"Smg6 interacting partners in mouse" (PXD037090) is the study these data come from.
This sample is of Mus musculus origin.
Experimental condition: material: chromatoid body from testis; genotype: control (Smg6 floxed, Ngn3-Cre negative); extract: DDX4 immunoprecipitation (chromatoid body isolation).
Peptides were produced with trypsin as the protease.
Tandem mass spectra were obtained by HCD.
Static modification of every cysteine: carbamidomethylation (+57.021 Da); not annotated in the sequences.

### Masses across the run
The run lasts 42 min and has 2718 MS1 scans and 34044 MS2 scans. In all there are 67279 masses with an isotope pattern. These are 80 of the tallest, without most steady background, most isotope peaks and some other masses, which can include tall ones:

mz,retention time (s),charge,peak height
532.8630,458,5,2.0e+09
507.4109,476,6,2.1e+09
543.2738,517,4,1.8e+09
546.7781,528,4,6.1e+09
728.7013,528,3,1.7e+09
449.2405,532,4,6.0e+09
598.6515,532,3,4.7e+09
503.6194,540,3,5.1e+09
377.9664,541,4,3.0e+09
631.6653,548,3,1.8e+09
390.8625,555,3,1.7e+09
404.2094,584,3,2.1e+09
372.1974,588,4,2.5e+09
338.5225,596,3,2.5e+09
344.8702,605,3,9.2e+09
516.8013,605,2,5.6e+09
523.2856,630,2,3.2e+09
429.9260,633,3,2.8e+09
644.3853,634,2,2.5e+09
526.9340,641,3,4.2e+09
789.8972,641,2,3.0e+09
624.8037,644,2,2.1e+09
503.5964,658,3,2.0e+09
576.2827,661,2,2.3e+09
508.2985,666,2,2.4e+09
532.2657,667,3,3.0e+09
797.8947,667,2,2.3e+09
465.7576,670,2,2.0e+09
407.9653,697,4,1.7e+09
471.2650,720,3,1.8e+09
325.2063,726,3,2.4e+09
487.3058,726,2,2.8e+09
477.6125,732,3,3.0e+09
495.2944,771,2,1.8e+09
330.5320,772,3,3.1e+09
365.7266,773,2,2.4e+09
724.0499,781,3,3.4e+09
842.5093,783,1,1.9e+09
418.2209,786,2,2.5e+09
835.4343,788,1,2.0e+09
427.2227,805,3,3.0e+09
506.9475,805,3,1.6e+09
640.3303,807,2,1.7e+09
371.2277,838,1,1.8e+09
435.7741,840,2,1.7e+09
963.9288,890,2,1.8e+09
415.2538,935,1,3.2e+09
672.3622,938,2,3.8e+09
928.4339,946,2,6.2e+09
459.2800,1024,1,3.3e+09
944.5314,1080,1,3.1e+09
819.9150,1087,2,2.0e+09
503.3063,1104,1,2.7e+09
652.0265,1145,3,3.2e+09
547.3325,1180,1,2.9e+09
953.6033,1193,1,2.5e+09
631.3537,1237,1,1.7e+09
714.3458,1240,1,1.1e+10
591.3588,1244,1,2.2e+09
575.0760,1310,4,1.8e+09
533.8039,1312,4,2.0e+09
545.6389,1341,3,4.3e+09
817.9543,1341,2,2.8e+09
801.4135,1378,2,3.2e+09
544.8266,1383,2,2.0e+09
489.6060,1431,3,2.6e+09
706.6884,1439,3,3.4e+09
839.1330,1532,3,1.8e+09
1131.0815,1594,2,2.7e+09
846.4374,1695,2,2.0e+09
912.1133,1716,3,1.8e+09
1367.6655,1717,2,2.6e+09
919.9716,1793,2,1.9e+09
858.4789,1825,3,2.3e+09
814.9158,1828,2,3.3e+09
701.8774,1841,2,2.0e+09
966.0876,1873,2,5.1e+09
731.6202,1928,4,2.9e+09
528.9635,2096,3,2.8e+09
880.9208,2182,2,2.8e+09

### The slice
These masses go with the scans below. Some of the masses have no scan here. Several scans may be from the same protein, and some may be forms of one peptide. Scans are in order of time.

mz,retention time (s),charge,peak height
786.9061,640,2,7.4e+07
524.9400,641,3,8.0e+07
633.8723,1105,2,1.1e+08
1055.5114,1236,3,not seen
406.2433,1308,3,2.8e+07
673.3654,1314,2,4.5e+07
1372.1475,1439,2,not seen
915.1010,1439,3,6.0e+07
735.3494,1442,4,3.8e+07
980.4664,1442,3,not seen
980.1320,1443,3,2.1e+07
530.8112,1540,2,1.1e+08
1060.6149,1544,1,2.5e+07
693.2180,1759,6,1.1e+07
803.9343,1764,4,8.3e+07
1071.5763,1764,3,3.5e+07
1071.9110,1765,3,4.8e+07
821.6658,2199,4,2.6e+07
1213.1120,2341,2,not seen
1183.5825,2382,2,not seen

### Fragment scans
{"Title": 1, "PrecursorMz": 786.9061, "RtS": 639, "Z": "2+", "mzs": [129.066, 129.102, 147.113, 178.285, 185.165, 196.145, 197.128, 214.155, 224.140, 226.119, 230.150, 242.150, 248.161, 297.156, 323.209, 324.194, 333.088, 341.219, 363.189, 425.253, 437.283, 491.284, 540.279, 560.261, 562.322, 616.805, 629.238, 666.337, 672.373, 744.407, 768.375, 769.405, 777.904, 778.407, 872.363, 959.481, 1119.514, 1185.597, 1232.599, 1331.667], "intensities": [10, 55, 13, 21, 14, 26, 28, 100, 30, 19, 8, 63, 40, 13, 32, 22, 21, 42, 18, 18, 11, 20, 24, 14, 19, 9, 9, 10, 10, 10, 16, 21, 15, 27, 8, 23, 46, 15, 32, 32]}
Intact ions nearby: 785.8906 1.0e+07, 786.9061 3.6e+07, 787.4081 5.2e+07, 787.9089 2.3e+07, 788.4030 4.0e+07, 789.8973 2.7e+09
Candidates, best first: {"QIVICGDPQAKDTK": 0.99}
From: Spermatogenesis-associated protein 20 (Spata20, Q80YT5)
Matched peaks: 214.155 a2+, 242.150 b2+, 129.102 y1-H2O+, 1119.514 y10+, 341.219 b3+, 248.161 y2+, 1232.599 y11+, 1331.667 y12+, 323.209 b3-H2O+, 224.140 b2-H2O+, 778.407 precursor-H2O++ iso1, 540.279 internal PQAKD, 959.481 y9+, 324.194 b3-NH3+, 333.088 internal CGD, 491.284 y4+, 562.322 y5+, 226.119 internal PQ, 425.253 internal PQAK, 363.189 y3+, 768.375 b7-H2O+, 777.904 precursor-H2O++, 560.261 y10++, 147.113 y1+, 297.156 internal PQA, 672.373 y6-H2O+, 666.337 y12++, 616.805 y11++, 230.150 y2-H2O+

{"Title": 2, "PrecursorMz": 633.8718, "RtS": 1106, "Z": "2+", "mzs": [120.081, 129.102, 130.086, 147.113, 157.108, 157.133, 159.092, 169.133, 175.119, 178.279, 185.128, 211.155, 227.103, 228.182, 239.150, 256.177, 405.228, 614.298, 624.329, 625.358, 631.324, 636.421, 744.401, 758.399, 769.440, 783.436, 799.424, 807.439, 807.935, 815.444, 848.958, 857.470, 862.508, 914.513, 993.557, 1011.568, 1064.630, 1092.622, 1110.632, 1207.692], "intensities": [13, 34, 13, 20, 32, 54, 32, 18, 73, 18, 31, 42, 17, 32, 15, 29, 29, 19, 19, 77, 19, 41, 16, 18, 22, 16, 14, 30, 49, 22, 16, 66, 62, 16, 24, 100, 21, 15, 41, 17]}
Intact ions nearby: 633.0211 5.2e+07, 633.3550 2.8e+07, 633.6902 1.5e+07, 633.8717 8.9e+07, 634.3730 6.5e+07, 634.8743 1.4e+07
Candidates, best first: {"RVPVALPEMVR": 0.99}
From: Spermatogenesis-associated protein 20 (Spata20, Q80YT5)
Matched peaks: 1011.568 y9+, 625.358 precursor-NH3++, 175.119 y1+, 862.508 b8+, 157.133 internal AL-CO, 636.421 b6+, 1110.632 y10+, 157.108 y1-H2O+, 228.182 a2+, 185.128 internal AL, 256.177 b2+, 405.228 y3+, 993.557 b9+, 815.444 y7+, 1064.630 a10+, 614.298 y5-NH3+, 631.324 y5+, 227.103 internal PE, 744.401 y6+, 914.513 y8+, 1092.622 b10+, 239.150 b2-NH3+

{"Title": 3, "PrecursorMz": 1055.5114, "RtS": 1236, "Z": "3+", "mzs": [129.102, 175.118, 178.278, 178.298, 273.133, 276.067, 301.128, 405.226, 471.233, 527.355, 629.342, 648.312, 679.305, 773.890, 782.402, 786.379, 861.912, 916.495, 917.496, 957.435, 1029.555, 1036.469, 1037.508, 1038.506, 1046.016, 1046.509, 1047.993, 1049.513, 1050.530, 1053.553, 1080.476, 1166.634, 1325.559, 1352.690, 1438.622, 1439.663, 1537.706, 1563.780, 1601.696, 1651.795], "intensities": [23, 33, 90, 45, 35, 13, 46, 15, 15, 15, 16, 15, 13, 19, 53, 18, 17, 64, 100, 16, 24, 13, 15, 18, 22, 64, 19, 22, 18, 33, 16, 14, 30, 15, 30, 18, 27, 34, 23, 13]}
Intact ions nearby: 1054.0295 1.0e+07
Candidates, best first: {"HYGLSEVGNINSSQDPNGELHGQNVLMVR": 0.90}
From: Spermatogenesis-associated protein 20 (Spata20, Q80YT5)
Matched peaks: 916.495 y8+, 782.402 y14++, 301.128 b2+, 273.133 a2+, 1563.780 y14+, 175.118 y1+, 1053.553 y9+, 1601.696 b15+, 1049.513 precursor-H2O+++, 773.890 y14-NH3++, 1047.993 y19++, 786.379 b7+, 957.435 b9+, 405.226 y3+, 471.233 b4+, 1352.690 y12+, 1166.634 y10+

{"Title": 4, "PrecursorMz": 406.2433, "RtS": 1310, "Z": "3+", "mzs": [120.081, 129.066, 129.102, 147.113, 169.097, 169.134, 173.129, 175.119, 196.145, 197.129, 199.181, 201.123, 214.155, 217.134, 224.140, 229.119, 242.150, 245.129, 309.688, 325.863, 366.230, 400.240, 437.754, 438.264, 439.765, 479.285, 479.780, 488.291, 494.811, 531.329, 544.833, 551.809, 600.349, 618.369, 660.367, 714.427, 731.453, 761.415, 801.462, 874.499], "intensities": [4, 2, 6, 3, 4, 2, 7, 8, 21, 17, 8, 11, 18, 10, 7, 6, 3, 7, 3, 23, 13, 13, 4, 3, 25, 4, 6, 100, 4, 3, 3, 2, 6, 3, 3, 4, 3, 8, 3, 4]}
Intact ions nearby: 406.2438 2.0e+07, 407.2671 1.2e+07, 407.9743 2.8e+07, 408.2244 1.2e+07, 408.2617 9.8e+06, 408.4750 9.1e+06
Candidates, best first: {"QLPFLSSLRR": 0.99}
From: Spermatogenesis-associated protein 20 (Spata20, Q80YT5)
Matched peaks: 488.291 y8++, 439.765 y7++, 325.863 y8+++, 214.155 a2+, 400.240 precursor-H2O+++, 366.230 y6++, 201.123 internal LS, 217.134 internal PF-CO, 175.119 y1+, 173.129 internal LS-CO, 245.129 internal PF, 224.140 b2-H2O+, 479.780 y8-NH3++, 714.427 y6-NH3+, 479.285 y8-H2O++, 120.081 immonium F, 618.369 y5+, 309.688 y5++, 242.150 b2+, 731.453 y6+, 544.833 y9++

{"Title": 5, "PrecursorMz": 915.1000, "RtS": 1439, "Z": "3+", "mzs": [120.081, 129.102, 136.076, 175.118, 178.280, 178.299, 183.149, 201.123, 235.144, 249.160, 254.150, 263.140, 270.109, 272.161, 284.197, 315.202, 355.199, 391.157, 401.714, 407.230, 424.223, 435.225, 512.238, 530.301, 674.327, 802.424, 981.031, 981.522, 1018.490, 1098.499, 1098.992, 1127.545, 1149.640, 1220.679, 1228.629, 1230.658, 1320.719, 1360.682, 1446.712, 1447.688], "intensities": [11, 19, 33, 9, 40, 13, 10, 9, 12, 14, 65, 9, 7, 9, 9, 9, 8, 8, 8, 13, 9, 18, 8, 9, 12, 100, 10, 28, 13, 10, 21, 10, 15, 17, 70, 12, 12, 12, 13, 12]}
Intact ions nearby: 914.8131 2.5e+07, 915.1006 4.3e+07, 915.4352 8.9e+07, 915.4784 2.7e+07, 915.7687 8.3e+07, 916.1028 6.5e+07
Candidates, best first: {"ATVYIFENQACSMPITDPCELRK": 0.90}
From: Spermatogenesis-associated protein 20 (Spata20, Q80YT5)
Matched peaks: 802.424 y6+, 1228.629 y10+, 254.150 b3-H2O+, 136.076 immonium Y, 1098.992 y18++ iso1, 129.102 y1-H2O+, 435.225 b4+, 407.230 a4+, 1018.490 y8+, 1446.712 y12+, 235.144 internal VY-CO, 120.081 immonium F, 1098.499 y18++, 272.161 b3+, 263.140 internal VY, 201.123 internal TV, 530.301 b5-H2O+, 424.223 internal YIF, 401.714 y6++

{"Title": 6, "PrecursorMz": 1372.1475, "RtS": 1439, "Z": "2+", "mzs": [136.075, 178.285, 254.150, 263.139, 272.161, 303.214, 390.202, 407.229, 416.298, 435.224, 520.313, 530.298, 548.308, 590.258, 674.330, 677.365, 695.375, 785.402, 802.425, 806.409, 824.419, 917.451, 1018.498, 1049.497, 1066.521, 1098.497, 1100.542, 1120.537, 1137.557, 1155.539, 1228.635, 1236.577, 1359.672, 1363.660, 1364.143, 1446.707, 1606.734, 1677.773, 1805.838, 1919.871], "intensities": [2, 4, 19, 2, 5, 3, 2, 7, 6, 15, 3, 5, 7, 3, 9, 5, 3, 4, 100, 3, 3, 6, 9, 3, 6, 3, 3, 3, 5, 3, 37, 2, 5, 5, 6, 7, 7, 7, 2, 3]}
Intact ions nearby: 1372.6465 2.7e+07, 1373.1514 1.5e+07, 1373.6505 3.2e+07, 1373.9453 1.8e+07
Same neutral mass as scan 5, at another charge and at about the same time. The peaks in common include scan 5's b3+, b4+, y6+, y8+, y10+, y12+ and y18++.
Candidates, best first: {"ATVYIFENQACSMPITDPCELRK": 0.99}
From: Spermatogenesis-associated protein 20 (Spata20, Q80YT5)
Matched peaks: 802.425 y6+, 1228.635 y10+, 254.150 b3-H2O+, 435.224 b4+, 1018.498 y8+, 407.229 a4+, 1606.734 y13+, 1677.773 y14+, 548.308 b5+, 1446.707 y12+, 917.451 y7+, 1066.521 b9+, 416.298 y3+, 1359.672 y11+, 272.161 b3+, 1137.557 b10+, 530.298 b5-H2O+, 677.365 b6-H2O+, 785.402 y6-NH3+, 520.313 a5+, 1919.871 y16+, 1120.537 b10-NH3+, 1098.497 y18++, 1049.497 b9-NH3+, 806.409 b7-H2O+, 303.214 y2+, 695.375 b6+, 824.419 b7+, 390.202 internal IFE, 263.139 internal VY, 136.075 immonium Y, 1805.838 y15+, 1236.577 y20++

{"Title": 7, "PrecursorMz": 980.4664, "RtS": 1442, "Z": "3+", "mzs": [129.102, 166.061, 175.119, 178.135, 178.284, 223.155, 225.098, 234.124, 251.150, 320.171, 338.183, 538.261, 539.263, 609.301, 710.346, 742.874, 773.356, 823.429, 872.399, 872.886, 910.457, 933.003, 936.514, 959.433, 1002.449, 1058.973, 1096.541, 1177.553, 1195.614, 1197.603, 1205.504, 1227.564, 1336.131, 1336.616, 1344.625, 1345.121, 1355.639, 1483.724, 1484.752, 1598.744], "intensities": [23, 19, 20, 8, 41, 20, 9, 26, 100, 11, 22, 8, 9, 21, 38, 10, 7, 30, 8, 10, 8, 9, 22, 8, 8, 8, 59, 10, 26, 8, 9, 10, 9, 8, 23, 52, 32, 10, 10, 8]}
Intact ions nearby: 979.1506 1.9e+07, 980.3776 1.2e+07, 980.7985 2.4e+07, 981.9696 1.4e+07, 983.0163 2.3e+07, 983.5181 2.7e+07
Candidates, best first: {"LHSFTGHKDWMDKCVCLLTAFSER selected as M+1": 0.99}
From: Spermatogenesis-associated protein 20 (Spata20, Q80YT5)
Matched peaks: 251.150 b2+, 1096.541 y9+, 1345.121 y22++ iso1, 710.346 y6+, 1355.639 y11+, 823.429 y7+, 234.124 b4-H2O++, 1195.614 y10+, 1344.625 y22++, 338.183 b3+, 936.514 y8+, 609.301 y5+, 223.155 a2+, 175.119 y1+, 320.171 b3-H2O+, 1227.564 y20++, 1483.724 y12+, 539.263 y4+ iso1, 1336.131 y22-NH3++, 225.098 internal HS, 538.261 y4+, 872.399 b14++, 1598.744 y13+

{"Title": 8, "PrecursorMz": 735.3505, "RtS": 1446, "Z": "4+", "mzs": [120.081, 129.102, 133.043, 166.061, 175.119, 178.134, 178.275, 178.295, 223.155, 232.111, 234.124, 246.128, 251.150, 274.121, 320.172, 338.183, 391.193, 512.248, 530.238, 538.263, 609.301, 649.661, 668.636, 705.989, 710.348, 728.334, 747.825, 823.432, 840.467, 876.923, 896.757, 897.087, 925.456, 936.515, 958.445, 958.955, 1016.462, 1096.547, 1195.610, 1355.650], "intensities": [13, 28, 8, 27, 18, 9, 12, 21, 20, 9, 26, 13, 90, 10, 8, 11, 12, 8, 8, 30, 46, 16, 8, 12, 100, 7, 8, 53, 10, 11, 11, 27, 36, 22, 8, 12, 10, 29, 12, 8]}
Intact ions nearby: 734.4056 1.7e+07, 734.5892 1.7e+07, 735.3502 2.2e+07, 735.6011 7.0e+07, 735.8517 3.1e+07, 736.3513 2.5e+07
Candidates, best first: {"LHSFTGHKDWMDKCVCLLTAFSER": 0.99}
From: Spermatogenesis-associated protein 20 (Spata20, Q80YT5)
Matched peaks: 710.348 y6+, 251.150 b2+, 823.432 y7+, 609.301 y5+, 538.263 y4+, 1096.547 y9+, 897.087 y22+++ iso1, 234.124 b4-H2O++, 936.515 y8+, 223.155 a2+, 175.119 y1+, 120.081 immonium F, 246.128 internal CL-CO, 391.193 y3+, 705.989 b17+++, 958.955 y15++ iso1, 1195.610 y10+, 338.183 b3+, 896.757 y22+++, 274.121 internal CL, 133.043 immonium C(cam), 958.445 y15++, 1355.650 y11+, 512.248 b9++, 320.172 b3-H2O+, 728.334 b12++

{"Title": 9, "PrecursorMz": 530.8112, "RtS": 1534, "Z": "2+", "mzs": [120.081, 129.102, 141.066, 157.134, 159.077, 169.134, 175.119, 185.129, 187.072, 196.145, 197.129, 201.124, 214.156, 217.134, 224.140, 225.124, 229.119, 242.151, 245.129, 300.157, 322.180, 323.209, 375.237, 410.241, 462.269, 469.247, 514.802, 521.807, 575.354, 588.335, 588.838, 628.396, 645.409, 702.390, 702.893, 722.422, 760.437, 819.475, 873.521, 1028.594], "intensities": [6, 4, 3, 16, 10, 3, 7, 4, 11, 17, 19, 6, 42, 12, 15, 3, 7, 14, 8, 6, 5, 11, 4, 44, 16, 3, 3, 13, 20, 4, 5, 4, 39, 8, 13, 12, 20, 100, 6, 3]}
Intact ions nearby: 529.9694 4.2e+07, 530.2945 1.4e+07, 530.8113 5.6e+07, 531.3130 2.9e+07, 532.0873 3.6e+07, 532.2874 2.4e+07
Relative to scan 4, the neutral mass is about 156.10 Da lighter. The peaks in common include scan 4's b2+ and y1+. Shifted by that mass, divided by the ion's charge: scan 4's y5+ to 462.269 (y4+ here), y6+ to 575.354 (y5+ here), y8++ to 410.241 (y7++ here).
Candidates, best first: {"QLPFLSSLR": 0.99}
From: Spermatogenesis-associated protein 20 (Spata20, Q80YT5)
Matched peaks: 819.475 y7+, 410.241 y7++, 214.156 a2+, 575.354 y5+, 462.269 y4+, 224.140 b2-H2O+, 242.151 b2+, 521.807 precursor-H2O++, 722.422 y6+, 217.134 internal PF-CO, 245.129 internal PF, 175.119 y1+, 120.081 immonium F, 201.124 internal LS, 322.180 b3-NH3+, 375.237 y3+, 225.124 b2-NH3+, 469.247 b4-NH3+
Probably co-isolated: DAIDPLLFR, 2+, precursor 530.30. Ions: 187.072 b2+, 300.157 b3+, 645.409 y5+, 760.437 y6+, 873.521 y7+

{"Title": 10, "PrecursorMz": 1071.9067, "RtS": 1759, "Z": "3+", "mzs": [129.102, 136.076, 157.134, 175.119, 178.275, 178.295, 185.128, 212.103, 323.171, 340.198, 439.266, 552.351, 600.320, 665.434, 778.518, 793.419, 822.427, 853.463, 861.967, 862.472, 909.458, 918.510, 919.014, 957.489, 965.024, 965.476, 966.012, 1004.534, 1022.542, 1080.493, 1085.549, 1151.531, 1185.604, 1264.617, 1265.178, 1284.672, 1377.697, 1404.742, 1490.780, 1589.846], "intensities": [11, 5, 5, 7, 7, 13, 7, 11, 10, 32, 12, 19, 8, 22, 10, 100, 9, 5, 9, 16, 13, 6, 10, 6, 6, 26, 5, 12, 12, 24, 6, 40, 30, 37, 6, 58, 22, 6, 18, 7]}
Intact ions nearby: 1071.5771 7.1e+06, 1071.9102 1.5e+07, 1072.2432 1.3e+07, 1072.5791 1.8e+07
Candidates, best first: {"ALLQCVHSIYVPNKVLILADGDPSSFLSR selected as M+1": 0.85}
From: Spermatogenesis-associated protein 20 (Spata20, Q80YT5)
Matched peaks: 793.419 y7+, 1284.672 b11+, 1151.531 y11+, 1264.617 y12+, 340.198 internal PNK, 1185.604 b10+, 1080.493 y10+, 1377.697 y13+, 665.434 internal PNKVLI, 552.351 internal PNKVL, 1490.780 y14+, 862.472 b15++ iso1, 909.458 b8+, 1022.542 b9+, 439.266 internal VPNK, 1004.534 b9-H2O+, 212.103 internal PN, 919.014 b16++ iso1, 822.427 b7+, 861.967 b15++, 185.128 b2+, 175.119 y1+, 1589.846 y15+, 918.510 b16++, 965.024 y18++, 853.463 b15-NH3++, 136.076 immonium Y, 157.134 a2+

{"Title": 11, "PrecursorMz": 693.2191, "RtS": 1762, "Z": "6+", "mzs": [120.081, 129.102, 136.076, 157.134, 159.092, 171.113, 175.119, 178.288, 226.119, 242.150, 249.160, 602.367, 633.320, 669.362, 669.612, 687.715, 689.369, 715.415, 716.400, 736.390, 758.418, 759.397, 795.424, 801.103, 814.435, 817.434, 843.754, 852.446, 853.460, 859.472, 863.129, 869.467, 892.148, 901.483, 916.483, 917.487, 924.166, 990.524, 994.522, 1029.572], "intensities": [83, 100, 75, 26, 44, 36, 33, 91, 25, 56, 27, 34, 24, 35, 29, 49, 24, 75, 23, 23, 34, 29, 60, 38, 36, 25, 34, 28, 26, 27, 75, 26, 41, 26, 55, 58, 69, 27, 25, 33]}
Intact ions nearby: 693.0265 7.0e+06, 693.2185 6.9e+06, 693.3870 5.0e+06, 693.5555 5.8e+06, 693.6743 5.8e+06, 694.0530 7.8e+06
Candidates, best first: {"TKPQSFQVILQLPPQQLGAVFDKCPELREPLLAHVR selected as M+1": 0.90}
From: Symplekin (Sympk, Q80X82)
Matched peaks: 120.081 immonium F, 715.415 y12++, 924.166 y24+++, 795.424 y13++, 917.487 b8+ iso1, 242.150 internal LGA, 916.483 b8+, 602.367 y10++, 1029.572 b9+, 175.119 y1+, 859.472 y14++, 990.524 y16++, 817.434 b7+, 689.369 b6+, 736.390 y19+++

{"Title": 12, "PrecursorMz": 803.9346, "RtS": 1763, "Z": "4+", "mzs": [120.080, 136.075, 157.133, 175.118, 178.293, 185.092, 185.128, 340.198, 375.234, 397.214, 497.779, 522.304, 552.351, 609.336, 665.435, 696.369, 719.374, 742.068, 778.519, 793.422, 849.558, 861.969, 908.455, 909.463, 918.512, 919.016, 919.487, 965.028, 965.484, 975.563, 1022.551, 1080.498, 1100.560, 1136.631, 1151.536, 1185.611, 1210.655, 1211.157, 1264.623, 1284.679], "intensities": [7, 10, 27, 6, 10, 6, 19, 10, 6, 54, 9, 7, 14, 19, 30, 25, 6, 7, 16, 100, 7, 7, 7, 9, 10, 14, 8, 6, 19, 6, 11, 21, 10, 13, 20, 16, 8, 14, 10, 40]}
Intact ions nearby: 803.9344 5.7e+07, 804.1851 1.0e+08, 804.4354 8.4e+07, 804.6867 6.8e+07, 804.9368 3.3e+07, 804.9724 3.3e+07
Candidates, best first: {"ALLQCVHSIYVPNKVLILADGDPSSFLSR": 0.99}
From: Spermatogenesis-associated protein 20 (Spata20, Q80YT5)
Matched peaks: 793.422 y7+, 397.214 y7++, 1284.679 b11+, 665.435 internal PNKVLI, 157.133 a2+, 696.369 y6+, 1080.498 y10+, 1151.536 y11+, 185.128 b2+, 609.336 y5+, 1185.611 b10+, 1211.157 b22++ iso1, 919.016 b16++ iso1, 552.351 internal PNKVL, 1022.551 b9+, 918.512 b16++, 136.075 immonium Y, 1264.623 y12+, 340.198 internal PNK, 909.463 b8+, 1210.655 b22++, 522.304 y4+, 908.455 y8+, 120.080 immonium F, 861.969 b15++, 375.234 y3+, 185.092 internal PS, 965.028 y18++, 175.118 y1+

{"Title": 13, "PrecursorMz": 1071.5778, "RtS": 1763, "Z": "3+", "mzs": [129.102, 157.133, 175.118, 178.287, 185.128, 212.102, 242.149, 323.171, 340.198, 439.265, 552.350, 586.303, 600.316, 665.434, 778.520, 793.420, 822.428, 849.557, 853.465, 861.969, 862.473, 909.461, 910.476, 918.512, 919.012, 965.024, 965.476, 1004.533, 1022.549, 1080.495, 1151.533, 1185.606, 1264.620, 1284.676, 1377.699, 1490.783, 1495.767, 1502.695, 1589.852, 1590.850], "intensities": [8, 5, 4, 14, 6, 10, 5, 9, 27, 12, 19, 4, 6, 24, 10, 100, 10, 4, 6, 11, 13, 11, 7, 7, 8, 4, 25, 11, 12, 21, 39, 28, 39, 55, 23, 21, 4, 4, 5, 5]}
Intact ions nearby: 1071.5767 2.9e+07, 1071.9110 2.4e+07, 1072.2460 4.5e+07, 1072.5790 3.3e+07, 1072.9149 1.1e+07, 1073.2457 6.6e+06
Same neutral mass as scan 12, at another charge and at about the same time. The peaks in common include scan 12's b15++, b16++, y1+, y7+, y10+, y11+, y12+ and y18++.
Candidates, best first: {"ALLQCVHSIYVPNKVLILADGDPSSFLSR": 0.99}
From: Spermatogenesis-associated protein 20 (Spata20, Q80YT5)
Matched peaks: 793.420 y7+, 1284.676 b11+, 1264.620 y12+, 1151.533 y11+, 1185.606 b10+, 340.198 internal PNK, 965.476 y9+, 665.434 internal PNKVLI, 1377.699 y13+, 1080.495 y10+, 1490.783 y14+, 552.350 internal PNKVL, 862.473 b15++ iso1, 439.265 internal VPNK, 1022.549 b9+, 861.969 b15++, 909.461 b8+, 1004.533 b9-H2O+, 822.428 b7+, 212.102 internal PN, 919.012 b16++ iso1, 918.512 b16++, 853.465 b15-NH3++, 185.128 b2+, 1590.850 y15+ iso1, 157.133 a2+, 242.149 internal LQ, 1589.852 y15+, 586.303 b5+, 1495.767 b13+, 175.118 y1+, 965.024 y18++

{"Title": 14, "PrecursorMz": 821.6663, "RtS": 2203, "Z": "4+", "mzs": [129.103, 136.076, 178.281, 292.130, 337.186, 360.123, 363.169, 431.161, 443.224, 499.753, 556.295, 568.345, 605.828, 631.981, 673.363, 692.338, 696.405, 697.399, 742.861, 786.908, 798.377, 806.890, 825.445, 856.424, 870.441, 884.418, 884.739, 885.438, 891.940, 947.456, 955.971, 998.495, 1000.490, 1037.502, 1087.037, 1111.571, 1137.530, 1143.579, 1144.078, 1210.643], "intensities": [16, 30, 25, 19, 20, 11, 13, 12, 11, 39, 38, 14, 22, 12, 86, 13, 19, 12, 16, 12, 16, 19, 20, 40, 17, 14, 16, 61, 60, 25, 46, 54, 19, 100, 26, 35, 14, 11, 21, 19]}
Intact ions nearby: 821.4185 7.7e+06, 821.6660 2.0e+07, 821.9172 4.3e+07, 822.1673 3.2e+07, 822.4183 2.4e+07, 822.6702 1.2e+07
Candidates, best first: {"[Acetyl]-MEGAKPTLQLVYQAVQALYHDPDPSGKER": 0.99}
From: Transportin-3 (Tnpo3, Q6P2B1)
Matched peaks: 1037.502 y18++, 673.363 y6+, 885.438 y8+, 891.940 y16++, 998.495 b9+, 955.971 y17++, 856.424 y15++, 499.753 b9++, 556.295 b10++, 1111.571 b10+, 136.076 immonium Y, 1087.037 y19++, 947.456 y17-NH3++, 605.828 b11++, 1144.078 y20++ iso1, 337.186 y6++, 1210.643 b11+, 806.890 y14++, 292.130 internal YQ, 870.441 b8+, 742.861 y13++, 798.377 y14-NH3++, 1137.530 y10+, 363.169 internal YQA, 786.908 b14++, 431.161 b4+, 360.123 b3+, 1143.579 y20++, 443.224 y8++

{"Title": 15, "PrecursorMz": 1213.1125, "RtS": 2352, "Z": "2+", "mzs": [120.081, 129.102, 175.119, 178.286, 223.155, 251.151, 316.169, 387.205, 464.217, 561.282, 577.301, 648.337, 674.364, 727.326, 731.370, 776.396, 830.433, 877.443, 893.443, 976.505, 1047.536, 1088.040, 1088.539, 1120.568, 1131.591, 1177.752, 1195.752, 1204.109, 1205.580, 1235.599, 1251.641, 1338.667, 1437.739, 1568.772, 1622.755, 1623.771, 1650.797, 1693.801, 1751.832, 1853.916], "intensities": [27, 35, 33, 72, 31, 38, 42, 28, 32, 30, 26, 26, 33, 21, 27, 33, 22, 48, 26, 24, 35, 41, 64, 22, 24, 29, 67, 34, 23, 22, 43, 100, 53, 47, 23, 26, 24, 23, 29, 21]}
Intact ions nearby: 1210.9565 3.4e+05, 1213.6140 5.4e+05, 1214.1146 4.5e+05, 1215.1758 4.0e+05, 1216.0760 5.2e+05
Candidates, best first: {"MLAAWNGLMVSGFAVTGAALGMEK": 0.99}
From: Spermatogenesis-associated protein 20 (Spata20, Q80YT5)
Matched peaks: 1338.667 y14+, 1437.739 y15+, 877.443 y9+, 1568.772 y16+, 1251.641 y13+, 316.169 b3+, 1047.536 y11+, 129.102 y1-H2O+, 1204.109 precursor-H2O++, 776.396 y8+, 464.217 y4+, 387.205 b4+, 120.081 immonium F, 577.301 y5+, 648.337 y6+, 976.505 y10+, 727.326 b7-NH3+

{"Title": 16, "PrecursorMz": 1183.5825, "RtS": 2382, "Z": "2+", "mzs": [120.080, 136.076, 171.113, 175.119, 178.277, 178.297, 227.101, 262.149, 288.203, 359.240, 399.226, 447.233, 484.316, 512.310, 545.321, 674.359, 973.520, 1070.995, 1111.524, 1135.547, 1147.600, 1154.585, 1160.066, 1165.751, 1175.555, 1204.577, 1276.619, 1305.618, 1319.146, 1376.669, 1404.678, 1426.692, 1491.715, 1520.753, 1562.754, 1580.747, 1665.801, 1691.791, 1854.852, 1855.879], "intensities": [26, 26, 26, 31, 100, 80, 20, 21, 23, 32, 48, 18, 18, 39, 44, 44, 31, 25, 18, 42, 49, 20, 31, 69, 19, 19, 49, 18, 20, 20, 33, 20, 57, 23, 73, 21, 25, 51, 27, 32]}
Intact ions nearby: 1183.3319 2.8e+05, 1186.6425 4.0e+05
Candidates, best first: {"GLLDLYEASQESSWLEWALR": 0.99}
From: Spermatogenesis-associated protein 20 (Spata20, Q80YT5)
Matched peaks: 1562.754 y13+, 1491.715 y12+, 1691.791 y14+, 1147.600 y9+, 1276.619 y10+, 399.226 b4+, 545.321 y4+, 674.359 y5+, 512.310 b5+, 1404.678 y11+, 359.240 y3+, 175.119 y1+, 973.520 y7+, 1854.852 y15+, 136.076 immonium Y, 171.113 b2+, 288.203 y2+

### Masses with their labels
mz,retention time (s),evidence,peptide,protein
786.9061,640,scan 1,QIVICGDPQAKDTK,Spata20
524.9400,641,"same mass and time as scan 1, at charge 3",QIVICGDPQAKDTK,Spata20
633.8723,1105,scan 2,RVPVALPEMVR,Spata20
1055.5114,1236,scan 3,HYGLSEVGNINSSQDPNGELHGQNVLMVR,Spata20
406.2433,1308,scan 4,QLPFLSSLRR,Spata20
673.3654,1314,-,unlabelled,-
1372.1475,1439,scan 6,ATVYIFENQACSMPITDPCELRK,Spata20
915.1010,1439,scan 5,ATVYIFENQACSMPITDPCELRK,Spata20
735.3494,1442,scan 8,LHSFTGHKDWMDKCVCLLTAFSER,Spata20
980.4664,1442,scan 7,LHSFTGHKDWMDKCVCLLTAFSER selected as M+1,Spata20
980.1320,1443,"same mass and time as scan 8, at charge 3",LHSFTGHKDWMDKCVCLLTAFSER,Spata20
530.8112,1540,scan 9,QLPFLSSLR,Spata20
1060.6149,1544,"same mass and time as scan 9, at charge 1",QLPFLSSLR,Spata20
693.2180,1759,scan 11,TKPQSFQVILQLPPQQLGAVFDKCPELREPLLAHVR selected as M+1,Sympk
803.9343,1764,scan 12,ALLQCVHSIYVPNKVLILADGDPSSFLSR,Spata20
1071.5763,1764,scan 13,ALLQCVHSIYVPNKVLILADGDPSSFLSR,Spata20
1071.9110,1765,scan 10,ALLQCVHSIYVPNKVLILADGDPSSFLSR selected as M+1,Spata20
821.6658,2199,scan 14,[Acetyl]-MEGAKPTLQLVYQAVQALYHDPDPSGKER,Tnpo3
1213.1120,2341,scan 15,MLAAWNGLMVSGFAVTGAALGMEK,Spata20
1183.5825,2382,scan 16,GLLDLYEASQESSWLEWALR,Spata20

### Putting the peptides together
- Scans 1, 2, 3, 4, 5, 6, 7, 8, 9, 10, 12, 13, 15 and 16: 10 peptides of Spermatogenesis-associated protein 20 (Spata20, Q80YT5). These scans cover residues 436-464, 508-531, 587-606, 660-683, 686-696, 707-759 and 764-786 of its 790 residues.